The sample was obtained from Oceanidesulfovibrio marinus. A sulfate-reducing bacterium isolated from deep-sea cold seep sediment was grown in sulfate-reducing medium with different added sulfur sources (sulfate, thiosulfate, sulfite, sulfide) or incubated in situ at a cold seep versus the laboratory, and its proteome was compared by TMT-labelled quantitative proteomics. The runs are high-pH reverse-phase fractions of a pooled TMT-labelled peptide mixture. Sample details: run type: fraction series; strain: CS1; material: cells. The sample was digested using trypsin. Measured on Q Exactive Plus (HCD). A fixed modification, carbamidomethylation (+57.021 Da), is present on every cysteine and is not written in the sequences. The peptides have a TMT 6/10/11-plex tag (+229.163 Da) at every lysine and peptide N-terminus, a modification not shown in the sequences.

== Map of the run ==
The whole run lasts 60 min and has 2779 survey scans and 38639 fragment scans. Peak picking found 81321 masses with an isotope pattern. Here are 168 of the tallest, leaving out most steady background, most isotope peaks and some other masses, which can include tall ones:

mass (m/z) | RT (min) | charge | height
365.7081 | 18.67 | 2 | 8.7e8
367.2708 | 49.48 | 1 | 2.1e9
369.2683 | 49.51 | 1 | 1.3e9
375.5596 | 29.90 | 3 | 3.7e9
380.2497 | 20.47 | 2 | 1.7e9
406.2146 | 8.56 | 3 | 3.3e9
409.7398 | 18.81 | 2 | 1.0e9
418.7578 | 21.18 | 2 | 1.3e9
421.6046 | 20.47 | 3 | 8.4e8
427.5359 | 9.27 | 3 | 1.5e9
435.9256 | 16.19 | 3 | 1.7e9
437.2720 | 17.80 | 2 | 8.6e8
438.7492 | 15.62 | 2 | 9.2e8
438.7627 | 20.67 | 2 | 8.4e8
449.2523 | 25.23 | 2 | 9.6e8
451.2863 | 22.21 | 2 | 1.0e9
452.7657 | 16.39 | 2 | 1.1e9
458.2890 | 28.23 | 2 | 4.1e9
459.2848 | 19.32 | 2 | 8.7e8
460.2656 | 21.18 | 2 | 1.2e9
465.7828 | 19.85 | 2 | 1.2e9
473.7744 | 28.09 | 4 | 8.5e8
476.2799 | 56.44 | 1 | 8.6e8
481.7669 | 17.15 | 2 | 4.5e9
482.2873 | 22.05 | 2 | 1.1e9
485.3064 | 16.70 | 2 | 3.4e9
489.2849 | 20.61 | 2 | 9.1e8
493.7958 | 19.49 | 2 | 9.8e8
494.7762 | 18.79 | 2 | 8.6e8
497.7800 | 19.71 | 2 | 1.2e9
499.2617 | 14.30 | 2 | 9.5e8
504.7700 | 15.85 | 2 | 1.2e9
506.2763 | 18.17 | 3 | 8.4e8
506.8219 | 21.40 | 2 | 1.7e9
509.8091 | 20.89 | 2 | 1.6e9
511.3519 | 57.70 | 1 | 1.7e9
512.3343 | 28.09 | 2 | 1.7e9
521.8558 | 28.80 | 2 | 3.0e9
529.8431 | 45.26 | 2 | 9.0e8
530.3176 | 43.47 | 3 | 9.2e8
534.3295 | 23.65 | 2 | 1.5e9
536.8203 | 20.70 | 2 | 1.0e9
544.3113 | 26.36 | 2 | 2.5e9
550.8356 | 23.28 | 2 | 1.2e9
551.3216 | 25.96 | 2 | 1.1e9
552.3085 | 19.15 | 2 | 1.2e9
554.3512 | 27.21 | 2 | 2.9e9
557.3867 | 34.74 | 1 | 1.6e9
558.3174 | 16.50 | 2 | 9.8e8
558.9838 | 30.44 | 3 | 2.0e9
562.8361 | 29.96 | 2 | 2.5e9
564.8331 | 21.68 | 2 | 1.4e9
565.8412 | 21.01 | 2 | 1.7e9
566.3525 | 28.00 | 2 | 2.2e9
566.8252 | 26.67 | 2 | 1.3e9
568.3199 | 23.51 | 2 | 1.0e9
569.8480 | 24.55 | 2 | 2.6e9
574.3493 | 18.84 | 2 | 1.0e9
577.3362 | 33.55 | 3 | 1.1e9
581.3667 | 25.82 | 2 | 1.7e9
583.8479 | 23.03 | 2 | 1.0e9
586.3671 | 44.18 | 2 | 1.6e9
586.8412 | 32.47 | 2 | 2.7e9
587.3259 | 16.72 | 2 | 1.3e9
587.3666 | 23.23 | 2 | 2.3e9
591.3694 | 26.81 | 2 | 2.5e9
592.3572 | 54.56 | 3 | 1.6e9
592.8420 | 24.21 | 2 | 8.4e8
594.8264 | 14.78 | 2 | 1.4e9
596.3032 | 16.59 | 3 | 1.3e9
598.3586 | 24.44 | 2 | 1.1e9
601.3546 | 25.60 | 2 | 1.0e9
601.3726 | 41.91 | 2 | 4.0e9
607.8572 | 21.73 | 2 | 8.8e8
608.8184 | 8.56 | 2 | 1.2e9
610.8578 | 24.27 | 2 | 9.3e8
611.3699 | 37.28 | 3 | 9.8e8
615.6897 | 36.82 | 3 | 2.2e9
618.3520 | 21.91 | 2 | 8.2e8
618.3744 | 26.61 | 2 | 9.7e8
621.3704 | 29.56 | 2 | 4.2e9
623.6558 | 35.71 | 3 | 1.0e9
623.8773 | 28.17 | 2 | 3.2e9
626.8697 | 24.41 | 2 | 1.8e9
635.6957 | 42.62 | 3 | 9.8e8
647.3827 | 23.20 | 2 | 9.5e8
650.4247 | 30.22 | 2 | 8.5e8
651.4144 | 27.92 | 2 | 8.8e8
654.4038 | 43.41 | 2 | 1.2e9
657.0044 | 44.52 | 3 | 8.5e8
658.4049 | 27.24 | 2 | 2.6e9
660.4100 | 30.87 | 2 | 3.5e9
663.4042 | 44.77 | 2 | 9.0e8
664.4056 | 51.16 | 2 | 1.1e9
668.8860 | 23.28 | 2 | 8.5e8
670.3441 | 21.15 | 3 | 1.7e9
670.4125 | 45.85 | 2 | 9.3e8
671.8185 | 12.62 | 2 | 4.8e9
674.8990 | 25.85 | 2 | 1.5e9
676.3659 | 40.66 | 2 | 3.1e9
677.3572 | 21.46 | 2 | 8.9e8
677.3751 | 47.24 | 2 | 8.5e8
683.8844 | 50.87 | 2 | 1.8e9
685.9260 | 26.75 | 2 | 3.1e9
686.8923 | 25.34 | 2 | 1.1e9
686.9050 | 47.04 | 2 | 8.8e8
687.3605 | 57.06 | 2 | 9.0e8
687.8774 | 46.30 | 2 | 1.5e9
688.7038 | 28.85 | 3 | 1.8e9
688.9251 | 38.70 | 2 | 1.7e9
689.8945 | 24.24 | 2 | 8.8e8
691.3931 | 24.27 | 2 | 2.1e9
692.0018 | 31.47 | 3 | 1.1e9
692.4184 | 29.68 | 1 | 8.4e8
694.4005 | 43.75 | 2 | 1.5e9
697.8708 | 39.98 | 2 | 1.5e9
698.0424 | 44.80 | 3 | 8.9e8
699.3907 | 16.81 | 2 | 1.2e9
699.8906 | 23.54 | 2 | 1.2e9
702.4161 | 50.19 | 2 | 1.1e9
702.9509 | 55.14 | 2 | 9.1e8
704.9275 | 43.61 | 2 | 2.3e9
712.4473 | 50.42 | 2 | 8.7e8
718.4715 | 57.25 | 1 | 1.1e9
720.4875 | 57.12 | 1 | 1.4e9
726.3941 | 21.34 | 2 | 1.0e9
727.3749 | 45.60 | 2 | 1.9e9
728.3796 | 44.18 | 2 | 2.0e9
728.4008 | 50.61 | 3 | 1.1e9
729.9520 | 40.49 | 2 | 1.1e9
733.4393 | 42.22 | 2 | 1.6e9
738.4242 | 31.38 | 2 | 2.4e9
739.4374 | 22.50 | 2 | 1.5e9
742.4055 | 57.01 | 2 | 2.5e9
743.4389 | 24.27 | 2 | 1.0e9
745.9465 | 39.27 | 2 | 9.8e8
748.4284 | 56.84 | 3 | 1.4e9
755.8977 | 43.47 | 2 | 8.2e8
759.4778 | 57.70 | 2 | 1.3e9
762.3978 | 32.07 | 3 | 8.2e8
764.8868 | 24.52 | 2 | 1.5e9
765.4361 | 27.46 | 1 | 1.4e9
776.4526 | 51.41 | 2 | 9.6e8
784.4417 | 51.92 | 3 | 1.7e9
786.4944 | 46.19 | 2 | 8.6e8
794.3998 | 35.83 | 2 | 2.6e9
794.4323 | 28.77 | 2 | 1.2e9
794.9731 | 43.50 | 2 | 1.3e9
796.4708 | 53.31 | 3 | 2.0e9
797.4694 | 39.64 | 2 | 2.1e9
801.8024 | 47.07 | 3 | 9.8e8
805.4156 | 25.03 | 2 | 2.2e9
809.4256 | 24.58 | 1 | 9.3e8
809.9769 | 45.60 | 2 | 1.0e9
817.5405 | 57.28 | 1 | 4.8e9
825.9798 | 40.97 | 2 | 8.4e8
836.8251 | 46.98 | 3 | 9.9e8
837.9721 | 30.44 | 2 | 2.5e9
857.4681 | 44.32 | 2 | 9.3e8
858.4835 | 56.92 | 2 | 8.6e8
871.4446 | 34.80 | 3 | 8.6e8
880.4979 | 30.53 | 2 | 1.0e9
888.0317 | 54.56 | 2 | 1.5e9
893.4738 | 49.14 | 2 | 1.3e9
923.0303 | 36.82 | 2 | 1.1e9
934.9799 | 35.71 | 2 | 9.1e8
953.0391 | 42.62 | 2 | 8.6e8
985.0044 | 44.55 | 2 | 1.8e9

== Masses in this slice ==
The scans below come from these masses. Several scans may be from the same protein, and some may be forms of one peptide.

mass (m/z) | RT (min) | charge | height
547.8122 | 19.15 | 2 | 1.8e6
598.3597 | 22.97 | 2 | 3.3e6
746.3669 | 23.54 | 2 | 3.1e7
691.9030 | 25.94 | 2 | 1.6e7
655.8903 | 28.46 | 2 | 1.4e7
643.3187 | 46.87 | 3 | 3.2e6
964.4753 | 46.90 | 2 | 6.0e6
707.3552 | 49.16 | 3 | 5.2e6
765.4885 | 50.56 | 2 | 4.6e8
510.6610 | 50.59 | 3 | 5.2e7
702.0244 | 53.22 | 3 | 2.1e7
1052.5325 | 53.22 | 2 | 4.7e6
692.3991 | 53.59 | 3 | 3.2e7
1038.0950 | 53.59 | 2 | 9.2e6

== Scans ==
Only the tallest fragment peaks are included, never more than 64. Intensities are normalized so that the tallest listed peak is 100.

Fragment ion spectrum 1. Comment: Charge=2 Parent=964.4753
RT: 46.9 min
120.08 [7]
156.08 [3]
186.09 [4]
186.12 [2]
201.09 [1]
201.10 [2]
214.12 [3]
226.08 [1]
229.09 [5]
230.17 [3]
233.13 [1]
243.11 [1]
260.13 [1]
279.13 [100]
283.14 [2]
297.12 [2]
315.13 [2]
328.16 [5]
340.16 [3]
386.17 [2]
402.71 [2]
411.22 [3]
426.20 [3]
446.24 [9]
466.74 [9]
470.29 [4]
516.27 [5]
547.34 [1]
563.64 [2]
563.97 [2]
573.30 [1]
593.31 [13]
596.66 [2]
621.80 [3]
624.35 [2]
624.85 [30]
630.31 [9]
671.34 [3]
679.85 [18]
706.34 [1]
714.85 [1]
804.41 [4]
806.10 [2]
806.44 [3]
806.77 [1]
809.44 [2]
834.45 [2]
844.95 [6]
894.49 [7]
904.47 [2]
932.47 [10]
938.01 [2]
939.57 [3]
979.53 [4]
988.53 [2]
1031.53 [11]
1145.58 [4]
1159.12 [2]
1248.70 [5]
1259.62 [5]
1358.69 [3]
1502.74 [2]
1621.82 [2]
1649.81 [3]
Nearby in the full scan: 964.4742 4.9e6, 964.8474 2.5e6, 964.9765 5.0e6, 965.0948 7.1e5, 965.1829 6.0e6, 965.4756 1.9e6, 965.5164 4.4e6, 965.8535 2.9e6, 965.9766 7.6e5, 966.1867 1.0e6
Plausible peptides:
- TDFPNQVNNVSGFPY	very high
Identified fragments: 120.08 = Imm-F | 186.12 = int. VN-CO | 201.10 = int. NN-CO | 214.12 = int. VN | 229.09 = int. NN | 230.17 = whole tag | 243.11 = int. NQ | 279.13 = y2 | 328.16 = int. VNN | 340.16 = int. PNQ | 426.20 = y3 | 446.24 = b2 | 593.31 = b3 | 804.41 = b5 | 904.47 = a6 | 932.47 = b6 | 1031.53 = b7 | 1145.58 = b8 | 1259.62 = b9 | 1358.69 = b10 | 1502.74 = b12 | 1621.82 = a13 | 1649.81 = b13

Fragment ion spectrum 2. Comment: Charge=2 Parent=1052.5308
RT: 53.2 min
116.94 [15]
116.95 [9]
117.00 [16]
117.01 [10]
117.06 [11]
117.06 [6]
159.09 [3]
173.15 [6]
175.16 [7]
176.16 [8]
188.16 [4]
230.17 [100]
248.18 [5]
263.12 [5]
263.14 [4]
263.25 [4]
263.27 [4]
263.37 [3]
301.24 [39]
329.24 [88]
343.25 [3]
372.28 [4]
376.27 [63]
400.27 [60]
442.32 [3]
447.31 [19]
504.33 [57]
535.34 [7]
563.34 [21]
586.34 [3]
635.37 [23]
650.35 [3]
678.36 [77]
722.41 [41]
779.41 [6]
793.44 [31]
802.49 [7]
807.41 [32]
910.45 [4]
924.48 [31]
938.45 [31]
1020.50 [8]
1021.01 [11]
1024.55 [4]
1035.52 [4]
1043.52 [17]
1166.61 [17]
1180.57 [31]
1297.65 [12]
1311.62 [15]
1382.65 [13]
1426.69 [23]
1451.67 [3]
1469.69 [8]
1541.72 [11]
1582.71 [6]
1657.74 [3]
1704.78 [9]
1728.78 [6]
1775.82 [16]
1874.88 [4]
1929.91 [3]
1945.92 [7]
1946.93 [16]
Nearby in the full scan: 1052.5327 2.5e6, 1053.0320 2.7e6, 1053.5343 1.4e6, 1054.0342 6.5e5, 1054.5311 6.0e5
Plausible peptides:
- VAYDEMLEMASMGAK	very high
Identified fragments: 230.17 = whole tag | 301.24 = a1 | 329.24 = b1 | 372.28 = a2 | 376.27 = y1 | 400.27 = b2 | 447.31 = y2 | 504.33 = y3 | 535.34 = a3 | 563.34 = b3 | 635.37 = y4 | 678.36 = b4 | 722.41 = y5 | 779.41 = a5 | 793.44 = y6 | 807.41 = b5 | 910.45 = a6 | 924.48 = y7 | 938.45 = b6 | 1035.52 = y8-H2O | 1043.52 = parent-H2O²⁺ | 1166.61 = y9 | 1180.57 = b8 | 1297.65 = y10 | 1311.62 = b9 | 1382.65 = b10 | 1426.69 = y11 | 1451.67 = b11-H2O | 1469.69 = b11 | 1541.72 = y12 | 1582.71 = b12-H2O | 1657.74 = b13 | 1704.78 = y13 | 1728.78 = b14 | 1775.82 = y14

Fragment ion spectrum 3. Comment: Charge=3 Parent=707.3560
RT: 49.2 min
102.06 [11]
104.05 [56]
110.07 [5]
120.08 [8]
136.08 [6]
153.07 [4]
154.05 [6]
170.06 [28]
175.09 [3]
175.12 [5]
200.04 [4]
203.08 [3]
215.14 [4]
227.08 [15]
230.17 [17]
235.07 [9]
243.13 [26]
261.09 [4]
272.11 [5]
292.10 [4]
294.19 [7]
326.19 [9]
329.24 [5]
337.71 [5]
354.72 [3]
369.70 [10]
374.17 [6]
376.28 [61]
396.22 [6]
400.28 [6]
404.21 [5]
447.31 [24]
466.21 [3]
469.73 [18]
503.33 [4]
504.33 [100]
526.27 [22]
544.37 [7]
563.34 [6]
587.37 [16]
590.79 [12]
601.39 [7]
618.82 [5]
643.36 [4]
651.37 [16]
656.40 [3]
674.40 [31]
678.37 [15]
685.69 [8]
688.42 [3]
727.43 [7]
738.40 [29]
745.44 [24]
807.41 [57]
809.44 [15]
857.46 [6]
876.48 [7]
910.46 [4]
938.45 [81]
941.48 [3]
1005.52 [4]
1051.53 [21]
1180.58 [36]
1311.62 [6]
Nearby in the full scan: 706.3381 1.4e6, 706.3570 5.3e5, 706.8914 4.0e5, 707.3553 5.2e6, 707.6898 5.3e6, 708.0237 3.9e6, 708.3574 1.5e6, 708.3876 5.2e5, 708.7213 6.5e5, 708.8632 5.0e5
Relative to scan 2, this peptide measures about 16.00 Da heavier. The peaks in common include that scan's b4, b5, b6, b8, b9, y1, y2 and y3. Moved by the same mass: that scan's y4 to 651.37, y5 to 738.40, y6 to 809.44.
Plausible peptides:
- VAYDEMLEMASM[Oxidation]GAK	very high
Identified fragments: 102.06 = Imm-E | 104.05 = Imm-M | 136.08 = Imm-Y | 175.09 = int. MA-CO | 203.08 = int. MA | 215.14 = int. LE-CO | 230.17 = whole tag | 235.07 = int. SM[Oxidation] | 243.13 = int. LE | 261.09 = int. EM | 292.10 = int. SM[Oxidation]G | 294.19 = y4-CH4SO²⁺ | 326.19 = y4²⁺ | 329.24 = b1 | 337.71 = y5-CH4SO²⁺ | 369.70 = y5²⁺ | 374.17 = int. EML | 376.28 = y1 | 396.22 = y6-H2O²⁺ | 400.28 = b2 | 447.31 = y2 | 504.33 = y3 | 563.34 = b3 | 587.37 = y4-CH4SO | 651.37 = y4 | 674.40 = y5-CH4SO | 678.37 = b4 | 738.40 = y5 | 745.44 = y6-CH4SO | 807.41 = b5 | 809.44 = y6 | 876.48 = y7-CH4SO | 910.46 = a6 | 938.45 = b6 | 1005.52 = y8-CH4SO | 1051.53 = b7 | 1180.58 = b8 | 1311.62 = b9

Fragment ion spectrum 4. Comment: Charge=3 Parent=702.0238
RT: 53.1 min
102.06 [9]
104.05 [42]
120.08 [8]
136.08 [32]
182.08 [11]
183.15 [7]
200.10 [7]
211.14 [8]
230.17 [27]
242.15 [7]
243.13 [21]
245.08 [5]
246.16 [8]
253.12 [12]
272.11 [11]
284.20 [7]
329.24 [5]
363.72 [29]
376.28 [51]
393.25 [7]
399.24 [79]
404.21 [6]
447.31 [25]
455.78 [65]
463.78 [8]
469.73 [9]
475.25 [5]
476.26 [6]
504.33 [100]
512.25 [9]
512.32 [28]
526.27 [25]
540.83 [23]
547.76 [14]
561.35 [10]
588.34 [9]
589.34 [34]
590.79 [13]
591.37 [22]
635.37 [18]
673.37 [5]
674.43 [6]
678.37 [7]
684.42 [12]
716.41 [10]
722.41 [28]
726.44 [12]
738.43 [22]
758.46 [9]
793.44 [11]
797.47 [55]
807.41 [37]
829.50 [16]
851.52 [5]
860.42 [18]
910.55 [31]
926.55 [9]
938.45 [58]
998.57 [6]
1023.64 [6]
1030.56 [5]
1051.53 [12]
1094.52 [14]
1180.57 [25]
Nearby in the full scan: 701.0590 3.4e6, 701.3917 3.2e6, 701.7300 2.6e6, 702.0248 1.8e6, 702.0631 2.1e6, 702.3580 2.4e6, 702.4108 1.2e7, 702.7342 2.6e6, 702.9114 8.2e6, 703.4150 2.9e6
Same neutral mass as scan 2, at another charge and at about the same time. Shared peaks include that scan's b6, b8, y1, y2, y3, y4, y5 and y6.
Plausible peptides:
- VAYDEMLEMASMGAK	very high
Identified fragments: 102.06 = Imm-E | 104.05 = Imm-M | 136.08 = Imm-Y | 230.17 = whole tag | 329.24 = b1 | 376.28 = y1 | 447.31 = y2 | 504.33 = y3 | 635.37 = y4 | 678.37 = b4 | 722.41 = y5 | 793.44 = y6 | 807.41 = b5 | 938.45 = b6 | 1051.53 = b7 | 1180.57 = b8

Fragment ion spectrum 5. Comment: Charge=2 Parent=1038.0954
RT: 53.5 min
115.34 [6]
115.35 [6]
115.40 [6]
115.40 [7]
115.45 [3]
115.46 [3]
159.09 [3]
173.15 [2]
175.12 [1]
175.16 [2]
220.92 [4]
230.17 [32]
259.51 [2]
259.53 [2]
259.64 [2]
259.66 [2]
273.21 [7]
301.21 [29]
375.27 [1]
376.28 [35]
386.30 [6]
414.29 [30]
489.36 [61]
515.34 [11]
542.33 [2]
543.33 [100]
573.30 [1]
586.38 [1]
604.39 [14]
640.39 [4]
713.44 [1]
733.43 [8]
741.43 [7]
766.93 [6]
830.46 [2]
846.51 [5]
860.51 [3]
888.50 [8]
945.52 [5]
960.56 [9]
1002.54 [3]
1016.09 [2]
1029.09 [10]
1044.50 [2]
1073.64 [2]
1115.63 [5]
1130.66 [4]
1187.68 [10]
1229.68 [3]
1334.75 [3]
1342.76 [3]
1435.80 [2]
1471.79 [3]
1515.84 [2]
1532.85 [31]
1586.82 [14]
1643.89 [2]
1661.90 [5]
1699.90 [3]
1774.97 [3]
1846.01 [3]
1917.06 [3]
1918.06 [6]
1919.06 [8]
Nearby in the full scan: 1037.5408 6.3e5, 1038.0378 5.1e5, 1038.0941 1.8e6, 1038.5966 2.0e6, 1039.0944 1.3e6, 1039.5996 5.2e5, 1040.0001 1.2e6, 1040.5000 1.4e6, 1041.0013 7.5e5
Plausible peptides:
- ALEPTFGGINLEDIK	very high
Identified fragments: 230.17 = whole tag | 273.21 = a1 | 301.21 = b1 | 376.28 = y1 | 386.30 = a2 | 414.29 = b2 | 489.36 = y2 | 515.34 = a3 | 543.33 = b3 | 573.30 = int. PTFGGI | 586.38 = y3-H2O | 604.39 = y3 | 640.39 = b4 | 713.44 = a5 | 733.43 = y4 | 741.43 = b5 | 766.93 = y12²⁺ | 846.51 = y5 | 860.51 = a6 | 888.50 = b6 | 945.52 = b7 | 960.56 = y6 | 1002.54 = b8 | 1029.09 = parent-H2O²⁺ | 1073.64 = y7 | 1115.63 = b9 | 1130.66 = y8 | 1187.68 = y9 | 1229.68 = b10 | 1334.75 = y10 | 1342.76 = b11 | 1435.80 = y11 | 1471.79 = b12 | 1532.85 = y12 | 1586.82 = b13 | 1643.89 = y13-H2O | 1661.90 = y13 | 1699.90 = b14 | 1774.97 = y14

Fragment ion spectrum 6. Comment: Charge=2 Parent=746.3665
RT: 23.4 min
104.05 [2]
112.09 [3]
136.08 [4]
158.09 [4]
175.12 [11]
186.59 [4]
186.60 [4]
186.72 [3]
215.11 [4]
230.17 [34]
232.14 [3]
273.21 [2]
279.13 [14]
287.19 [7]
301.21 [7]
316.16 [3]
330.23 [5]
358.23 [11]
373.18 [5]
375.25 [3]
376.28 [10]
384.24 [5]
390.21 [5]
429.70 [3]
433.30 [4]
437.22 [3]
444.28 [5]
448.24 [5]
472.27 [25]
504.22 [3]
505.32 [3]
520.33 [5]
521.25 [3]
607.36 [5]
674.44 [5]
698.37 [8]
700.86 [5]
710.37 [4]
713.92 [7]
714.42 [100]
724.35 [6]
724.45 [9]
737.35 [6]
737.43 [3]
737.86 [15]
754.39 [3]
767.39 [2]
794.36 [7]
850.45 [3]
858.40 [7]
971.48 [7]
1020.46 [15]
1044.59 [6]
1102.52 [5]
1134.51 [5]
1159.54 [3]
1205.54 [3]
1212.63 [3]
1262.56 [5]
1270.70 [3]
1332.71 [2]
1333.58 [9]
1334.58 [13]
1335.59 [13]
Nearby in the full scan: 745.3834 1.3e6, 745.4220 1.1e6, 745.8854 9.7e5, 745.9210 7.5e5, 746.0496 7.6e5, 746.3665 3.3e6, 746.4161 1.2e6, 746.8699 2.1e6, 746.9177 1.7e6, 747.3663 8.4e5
Plausible peptides:
- GANPECIMGTGR	very high
Identified fragments: 104.05 = Imm-M | 112.09 = Imm-R-NH3 | 158.09 = y1-NH3 | 175.12 = y1 | 215.11 = y2-NH3 | 230.17 = whole tag | 232.14 = y2 | 287.19 = b1 | 316.16 = y3-NH3 | 330.23 = a2 | 358.23 = b2 | 373.18 = y4-NH3 | 390.21 = y4 | 444.28 = a3 | 472.27 = b3 | 504.22 = y5-NH3 | 521.25 = y5 | 698.37 = b5 | 737.35 = parent-H2O²⁺ | 737.86 = parent-NH3²⁺ | 794.36 = y7 | 858.40 = b6 | 971.48 = b7 | 1020.46 = y9 | 1102.52 = b8 | 1134.51 = y10 | 1159.54 = b9 | 1205.54 = y11

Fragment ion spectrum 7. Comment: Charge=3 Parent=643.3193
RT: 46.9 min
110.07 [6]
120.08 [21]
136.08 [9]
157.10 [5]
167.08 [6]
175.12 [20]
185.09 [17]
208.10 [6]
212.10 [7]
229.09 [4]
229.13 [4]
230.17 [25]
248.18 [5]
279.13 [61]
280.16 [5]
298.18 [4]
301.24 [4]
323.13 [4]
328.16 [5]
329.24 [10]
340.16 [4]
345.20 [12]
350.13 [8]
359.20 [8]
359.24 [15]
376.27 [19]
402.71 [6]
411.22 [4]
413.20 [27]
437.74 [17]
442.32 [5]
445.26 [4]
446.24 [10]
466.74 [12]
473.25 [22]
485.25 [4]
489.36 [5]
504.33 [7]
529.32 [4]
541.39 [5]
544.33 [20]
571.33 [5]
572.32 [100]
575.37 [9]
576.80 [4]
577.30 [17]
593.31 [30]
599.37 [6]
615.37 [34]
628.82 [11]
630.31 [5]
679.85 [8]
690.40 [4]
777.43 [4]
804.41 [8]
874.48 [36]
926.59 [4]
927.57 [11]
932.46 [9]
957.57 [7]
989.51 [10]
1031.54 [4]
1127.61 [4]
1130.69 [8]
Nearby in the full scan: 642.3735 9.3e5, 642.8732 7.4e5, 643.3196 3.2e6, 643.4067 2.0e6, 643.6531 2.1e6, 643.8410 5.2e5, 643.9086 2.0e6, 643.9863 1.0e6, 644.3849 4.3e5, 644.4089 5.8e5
Same neutral mass as scan 1, at another charge and at about the same time. The peaks in common include scan 1's b2, b3, b5, b6, b7 and y2.
Plausible peptides:
- TDFPNQVNNVSGFPY	high
Identified fragments: 120.08 = Imm-F | 136.08 = Imm-Y | 230.17 = whole tag | 279.13 = y2 | 446.24 = b2 | 593.31 = b3 | 804.41 = b5 | 932.46 = b6 | 1031.54 = b7

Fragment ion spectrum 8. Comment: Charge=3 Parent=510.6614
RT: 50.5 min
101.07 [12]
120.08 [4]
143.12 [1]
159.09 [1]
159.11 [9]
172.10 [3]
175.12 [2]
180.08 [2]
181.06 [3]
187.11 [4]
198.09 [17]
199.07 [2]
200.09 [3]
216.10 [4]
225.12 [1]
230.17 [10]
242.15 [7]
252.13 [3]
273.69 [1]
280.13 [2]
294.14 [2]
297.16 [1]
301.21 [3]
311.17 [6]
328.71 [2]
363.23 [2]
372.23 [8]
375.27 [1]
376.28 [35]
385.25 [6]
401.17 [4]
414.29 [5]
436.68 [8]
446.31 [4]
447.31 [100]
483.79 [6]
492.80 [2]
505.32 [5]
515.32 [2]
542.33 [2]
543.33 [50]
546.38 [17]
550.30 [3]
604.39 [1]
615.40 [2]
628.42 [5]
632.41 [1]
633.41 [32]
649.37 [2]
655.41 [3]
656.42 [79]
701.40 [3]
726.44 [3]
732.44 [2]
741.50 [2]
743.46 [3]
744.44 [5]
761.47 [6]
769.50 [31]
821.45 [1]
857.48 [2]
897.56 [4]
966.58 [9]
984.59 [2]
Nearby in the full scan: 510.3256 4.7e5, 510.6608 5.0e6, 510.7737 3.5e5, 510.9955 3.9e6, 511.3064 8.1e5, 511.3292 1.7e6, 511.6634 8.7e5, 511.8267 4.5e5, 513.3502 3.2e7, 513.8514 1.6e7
Plausible peptides:
- ALEILQSVAK	very high
Identified fragments: 101.07 = Imm-Q | 159.11 = int. SV-CO | 187.11 = int. SV | 198.09 = int. QS-H2O | 216.10 = int. QS | 230.17 = whole tag | 242.15 = int. LQ | 273.69 = y3²⁺ | 301.21 = b1 | 372.23 = y5-H2O²⁺ | 376.28 = y1 | 414.29 = b2 | 447.31 = y2 | 543.33 = b3 | 546.38 = y3 | 615.40 = y4-H2O | 628.42 = a4 | 633.41 = y4 | 656.42 = b4 | 741.50 = a5 | 743.46 = y5-H2O | 744.44 = y5-NH3 | 761.47 = y5 | 769.50 = b5 | 897.56 = b6 | 966.58 = b7-H2O | 984.59 = b7

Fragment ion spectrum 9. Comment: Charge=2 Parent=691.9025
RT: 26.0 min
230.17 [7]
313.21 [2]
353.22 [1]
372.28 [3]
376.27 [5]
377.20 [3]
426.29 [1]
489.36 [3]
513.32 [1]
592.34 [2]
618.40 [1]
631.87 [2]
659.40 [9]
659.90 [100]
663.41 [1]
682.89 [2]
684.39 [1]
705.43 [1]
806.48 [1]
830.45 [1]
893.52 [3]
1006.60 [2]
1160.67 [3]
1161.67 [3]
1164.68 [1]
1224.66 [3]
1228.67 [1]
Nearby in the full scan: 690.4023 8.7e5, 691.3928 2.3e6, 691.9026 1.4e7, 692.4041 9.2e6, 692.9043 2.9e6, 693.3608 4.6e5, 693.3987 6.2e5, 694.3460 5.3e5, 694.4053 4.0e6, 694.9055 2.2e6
Plausible peptides:
- M[Oxidation]ISTSEIK	high
Identified fragments: 230.17 = whole tag | 353.22 = y4²⁺ | 376.27 = y1 | 377.20 = b1 | 426.29 = b2-CH4SO | 489.36 = y2 | 513.32 = b3-CH4SO | 618.40 = y3 | 659.90 = parent-CH4SO²⁺ | 682.89 = parent-H2O²⁺ | 705.43 = y4 | 806.48 = y5 | 830.45 = b6-CH4SO | 893.52 = y6 | 1006.60 = y7

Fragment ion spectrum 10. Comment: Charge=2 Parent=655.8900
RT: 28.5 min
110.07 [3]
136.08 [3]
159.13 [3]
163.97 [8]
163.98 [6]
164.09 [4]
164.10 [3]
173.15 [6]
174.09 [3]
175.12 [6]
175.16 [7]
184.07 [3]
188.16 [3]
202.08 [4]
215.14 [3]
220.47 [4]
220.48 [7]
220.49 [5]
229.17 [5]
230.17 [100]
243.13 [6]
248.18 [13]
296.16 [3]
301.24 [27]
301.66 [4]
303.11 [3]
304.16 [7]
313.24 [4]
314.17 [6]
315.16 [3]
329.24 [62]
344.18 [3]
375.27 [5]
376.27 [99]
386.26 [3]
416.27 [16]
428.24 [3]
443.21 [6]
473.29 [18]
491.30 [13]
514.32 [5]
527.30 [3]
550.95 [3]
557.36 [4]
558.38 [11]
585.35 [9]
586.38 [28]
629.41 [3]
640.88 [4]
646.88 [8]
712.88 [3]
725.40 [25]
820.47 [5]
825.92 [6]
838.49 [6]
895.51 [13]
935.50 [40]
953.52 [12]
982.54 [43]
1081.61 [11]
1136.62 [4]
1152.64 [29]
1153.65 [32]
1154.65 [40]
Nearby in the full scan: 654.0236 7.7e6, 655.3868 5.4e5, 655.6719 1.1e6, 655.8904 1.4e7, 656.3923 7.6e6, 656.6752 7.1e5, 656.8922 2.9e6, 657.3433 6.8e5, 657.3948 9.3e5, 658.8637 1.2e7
Plausible peptides:
- VSGIAYDK	very high
Identified fragments: 136.08 = Imm-Y | 230.17 = whole tag | 301.24 = a1 | 329.24 = b1 | 376.27 = y1 | 416.27 = b2 | 473.29 = b3 | 491.30 = y2 | 558.38 = a4 | 586.38 = b4 | 646.88 = parent-H2O²⁺ | 725.40 = y4 | 820.47 = b6 | 838.49 = y5 | 895.51 = y6 | 935.50 = b7 | 982.54 = y7

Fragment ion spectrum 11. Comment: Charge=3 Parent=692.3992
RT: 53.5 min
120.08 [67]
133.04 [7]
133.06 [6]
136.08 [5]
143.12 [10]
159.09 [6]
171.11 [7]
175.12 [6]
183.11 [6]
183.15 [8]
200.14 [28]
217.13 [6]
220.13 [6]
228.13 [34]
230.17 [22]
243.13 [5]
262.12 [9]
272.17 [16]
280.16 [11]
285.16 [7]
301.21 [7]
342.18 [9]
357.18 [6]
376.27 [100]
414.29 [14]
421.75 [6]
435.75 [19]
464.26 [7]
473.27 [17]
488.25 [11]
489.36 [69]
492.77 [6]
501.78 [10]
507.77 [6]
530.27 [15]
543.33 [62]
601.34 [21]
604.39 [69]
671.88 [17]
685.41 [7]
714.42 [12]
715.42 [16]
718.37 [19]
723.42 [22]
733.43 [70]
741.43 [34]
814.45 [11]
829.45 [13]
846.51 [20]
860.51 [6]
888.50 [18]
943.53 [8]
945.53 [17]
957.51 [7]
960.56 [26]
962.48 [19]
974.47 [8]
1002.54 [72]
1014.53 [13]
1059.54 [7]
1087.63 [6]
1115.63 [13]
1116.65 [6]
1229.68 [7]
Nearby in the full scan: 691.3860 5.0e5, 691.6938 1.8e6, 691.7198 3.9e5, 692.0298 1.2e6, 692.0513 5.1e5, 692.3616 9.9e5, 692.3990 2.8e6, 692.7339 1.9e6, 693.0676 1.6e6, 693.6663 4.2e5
Same neutral mass as scan 5, at another charge and at about the same time. The peaks in common include scan 5's b9, b10, y1, y2, y3, y4, y5 and y6.
Plausible peptides:
- ALEPTFGGINLEDIK	very high
Identified fragments: 120.08 = Imm-F | 143.12 = int. GI-CO | 171.11 = int. GI | 200.14 = int. IN-CO | 228.13 = int. IN | 230.17 = whole tag | 243.13 = int. LE | 262.12 = int. FGG | 285.16 = int. GIN | 301.21 = b1 | 342.18 = int. GGIN | 357.18 = int. NLE | 376.27 = y1 | 414.29 = b2 | 489.36 = y2 | 543.33 = b3 | 604.39 = y3 | 715.42 = y4-H2O | 723.42 = b5-H2O | 733.43 = y4 | 741.43 = b5 | 846.51 = y5 | 860.51 = a6 | 888.50 = b6 | 943.53 = y6-NH3 | 945.53 = b7 | 960.56 = y6 | 1002.54 = b8 | 1087.63 = a9 | 1115.63 = b9 | 1229.68 = b10
Probable second peptide in the scan: EELLDQGPPFPYWPR, 3+, precursor 691.69. Ions: 175.12 = y1 | 272.17 = y2 | 488.25 = b2 | 601.34 = b3 | 714.42 = b4 | 718.37 = y5 | 829.45 = b5 | 957.51 = b6 | 962.48 = y7 | 1014.53 = b7 | 1059.54 = y8

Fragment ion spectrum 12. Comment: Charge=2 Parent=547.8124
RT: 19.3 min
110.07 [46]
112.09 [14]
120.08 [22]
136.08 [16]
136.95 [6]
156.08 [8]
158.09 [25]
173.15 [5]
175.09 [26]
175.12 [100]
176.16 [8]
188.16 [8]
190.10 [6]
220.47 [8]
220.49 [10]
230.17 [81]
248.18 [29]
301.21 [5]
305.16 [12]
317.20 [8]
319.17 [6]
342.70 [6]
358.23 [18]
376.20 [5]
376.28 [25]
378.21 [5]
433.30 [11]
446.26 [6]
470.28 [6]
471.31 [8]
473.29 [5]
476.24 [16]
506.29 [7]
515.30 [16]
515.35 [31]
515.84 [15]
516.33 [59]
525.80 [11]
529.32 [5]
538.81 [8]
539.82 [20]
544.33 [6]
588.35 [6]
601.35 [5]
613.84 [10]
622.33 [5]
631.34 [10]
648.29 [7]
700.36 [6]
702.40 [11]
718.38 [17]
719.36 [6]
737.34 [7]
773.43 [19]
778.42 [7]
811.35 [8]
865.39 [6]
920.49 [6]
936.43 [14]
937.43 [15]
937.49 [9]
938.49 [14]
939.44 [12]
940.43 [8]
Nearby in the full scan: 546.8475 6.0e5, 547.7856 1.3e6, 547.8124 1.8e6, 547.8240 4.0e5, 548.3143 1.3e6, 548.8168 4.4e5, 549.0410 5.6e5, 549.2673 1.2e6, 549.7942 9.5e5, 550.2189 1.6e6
Plausible peptides:
- SGVAGTAFR	very high
Identified fragments: 112.09 = Imm-R-NH3 | 120.08 = Imm-F | 158.09 = y1-NH3 | 175.12 = y1 | 230.17 = whole tag | 305.16 = y2-NH3 | 317.20 = b1 | 376.20 = y3-NH3 | 473.29 = b3 | 516.33 = a4 | 538.81 = parent-H2O²⁺ | 544.33 = b4 | 601.35 = b5 | 622.33 = y6 | 702.40 = b6 | 773.43 = b7 | 778.42 = y8 | 920.49 = b8

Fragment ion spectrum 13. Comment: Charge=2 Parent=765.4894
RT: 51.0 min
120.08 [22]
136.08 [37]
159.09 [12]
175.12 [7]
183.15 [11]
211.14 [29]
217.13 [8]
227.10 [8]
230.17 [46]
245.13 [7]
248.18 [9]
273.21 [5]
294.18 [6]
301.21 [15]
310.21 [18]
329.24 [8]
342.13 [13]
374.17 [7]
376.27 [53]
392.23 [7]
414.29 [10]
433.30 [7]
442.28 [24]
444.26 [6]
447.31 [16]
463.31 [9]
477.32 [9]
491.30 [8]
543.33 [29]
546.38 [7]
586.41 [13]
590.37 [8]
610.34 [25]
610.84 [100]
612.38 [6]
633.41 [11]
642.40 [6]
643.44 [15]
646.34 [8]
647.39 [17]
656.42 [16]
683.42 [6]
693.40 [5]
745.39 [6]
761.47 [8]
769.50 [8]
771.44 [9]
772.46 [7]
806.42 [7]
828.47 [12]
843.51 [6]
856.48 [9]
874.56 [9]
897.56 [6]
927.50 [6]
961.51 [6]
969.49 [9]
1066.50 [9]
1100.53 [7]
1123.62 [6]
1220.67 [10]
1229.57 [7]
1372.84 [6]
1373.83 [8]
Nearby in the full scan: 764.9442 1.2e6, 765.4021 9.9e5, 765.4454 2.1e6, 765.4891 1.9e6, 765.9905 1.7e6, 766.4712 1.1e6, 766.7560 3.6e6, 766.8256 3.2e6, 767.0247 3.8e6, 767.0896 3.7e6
The same neutral mass as scan 8, in a different charge state and at about the same time. The peaks in common include scan 8's b4, b5, b6, y1, y2, y3, y4 and y5.
Plausible peptides:
- ALEILQSVAK	very high
Identified fragments: 230.17 = whole tag | 273.21 = a1 | 301.21 = b1 | 376.27 = y1 | 414.29 = b2 | 447.31 = y2 | 543.33 = b3 | 546.38 = y3 | 633.41 = y4 | 656.42 = b4 | 761.47 = y5 | 769.50 = b5 | 874.56 = y6 | 897.56 = b6
Probable second peptide in the scan: VGFESGYMPFEMTDTK, 3+, precursor 766.38. Ions: 477.32 = y2 | 693.40 = y4 | 806.42 = b6 | 969.49 = b7 | 1100.53 = b8

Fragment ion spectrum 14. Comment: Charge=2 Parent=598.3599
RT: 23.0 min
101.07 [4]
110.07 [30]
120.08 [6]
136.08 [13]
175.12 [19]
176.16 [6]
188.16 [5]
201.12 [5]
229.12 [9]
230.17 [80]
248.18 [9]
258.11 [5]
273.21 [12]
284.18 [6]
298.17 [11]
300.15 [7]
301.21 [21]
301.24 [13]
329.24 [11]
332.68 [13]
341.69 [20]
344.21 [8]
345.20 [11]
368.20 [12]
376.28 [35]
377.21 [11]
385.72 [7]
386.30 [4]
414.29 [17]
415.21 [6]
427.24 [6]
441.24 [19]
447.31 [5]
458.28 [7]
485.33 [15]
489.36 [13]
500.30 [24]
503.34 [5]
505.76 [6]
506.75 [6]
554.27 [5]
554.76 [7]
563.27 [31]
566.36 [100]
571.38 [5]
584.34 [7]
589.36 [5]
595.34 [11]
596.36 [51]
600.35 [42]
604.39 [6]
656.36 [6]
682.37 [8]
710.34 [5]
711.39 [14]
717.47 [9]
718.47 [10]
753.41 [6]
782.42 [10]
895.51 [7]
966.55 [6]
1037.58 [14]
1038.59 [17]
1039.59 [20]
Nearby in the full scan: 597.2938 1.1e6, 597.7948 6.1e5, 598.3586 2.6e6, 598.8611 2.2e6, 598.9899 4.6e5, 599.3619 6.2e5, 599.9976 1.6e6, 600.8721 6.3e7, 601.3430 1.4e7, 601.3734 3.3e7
Plausible peptides:
- ALADGYK	very high
Identified fragments: 136.08 = Imm-Y | 230.17 = whole tag | 273.21 = a1 | 300.15 = int. LAD | 301.21 = b1 | 376.28 = y1 | 386.30 = a2 | 414.29 = b2 | 485.33 = b3 | 589.36 = parent-H2O²⁺ | 596.36 = y3 | 600.35 = b4 | 711.39 = y4 | 782.42 = y5 | 895.51 = y6

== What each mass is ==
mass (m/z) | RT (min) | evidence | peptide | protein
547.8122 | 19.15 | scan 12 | SGVAGTAFR | Aspartokinase (A0A6P1ZIJ9)
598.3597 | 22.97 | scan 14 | ALADGYK | Aspartokinase (A0A6P1ZIJ9)
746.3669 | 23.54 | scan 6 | GANPECIMGTGR | Malate dehydrogenase (A0ABX6NGR0)
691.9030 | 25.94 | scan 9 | M[Oxidation]ISTSEIK | Aspartokinase (A0A6P1ZIJ9)
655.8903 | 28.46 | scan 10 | VSGIAYDK | Aspartokinase (A0A6P1ZIJ9)
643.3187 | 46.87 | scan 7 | TDFPNQVNNVSGFPY | Malate dehydrogenase (A0ABX6NGR0)
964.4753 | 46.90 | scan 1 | TDFPNQVNNVSGFPY | Malate dehydrogenase (A0ABX6NGR0)
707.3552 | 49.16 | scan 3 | VAYDEMLEMASM[Oxidation]GAK | Aspartokinase (A0A6P1ZIJ9)
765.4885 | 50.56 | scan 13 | ALEILQSVAK | Aspartokinase (A0A6P1ZIJ9)
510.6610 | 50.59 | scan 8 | ALEILQSVAK | Aspartokinase (A0A6P1ZIJ9)
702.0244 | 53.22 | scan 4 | VAYDEMLEMASMGAK | Aspartokinase (A0A6P1ZIJ9)
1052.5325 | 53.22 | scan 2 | VAYDEMLEMASMGAK | Aspartokinase (A0A6P1ZIJ9)
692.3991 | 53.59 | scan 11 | ALEPTFGGINLEDIK | Malate dehydrogenase (A0ABX6NGR0)
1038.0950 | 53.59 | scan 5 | ALEPTFGGINLEDIK | Malate dehydrogenase (A0ABX6NGR0)

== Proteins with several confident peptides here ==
- Scans 1, 5, 6, 7 and 11: 3 peptides of Malate dehydrogenase (E8L03_13145, A0ABX6NGR0). These scans cover residues 125-139 and 297-323 of its 436 residues.
- Scans 2, 3, 4, 8, 9, 10, 12, 13 and 14: 6 peptides of Aspartokinase (DQK91_06760, A0A6P1ZIJ9). These scans cover residues 29-35, 195-209, 252-259, 317-326, 353-361 and 372-379 of its 409 residues.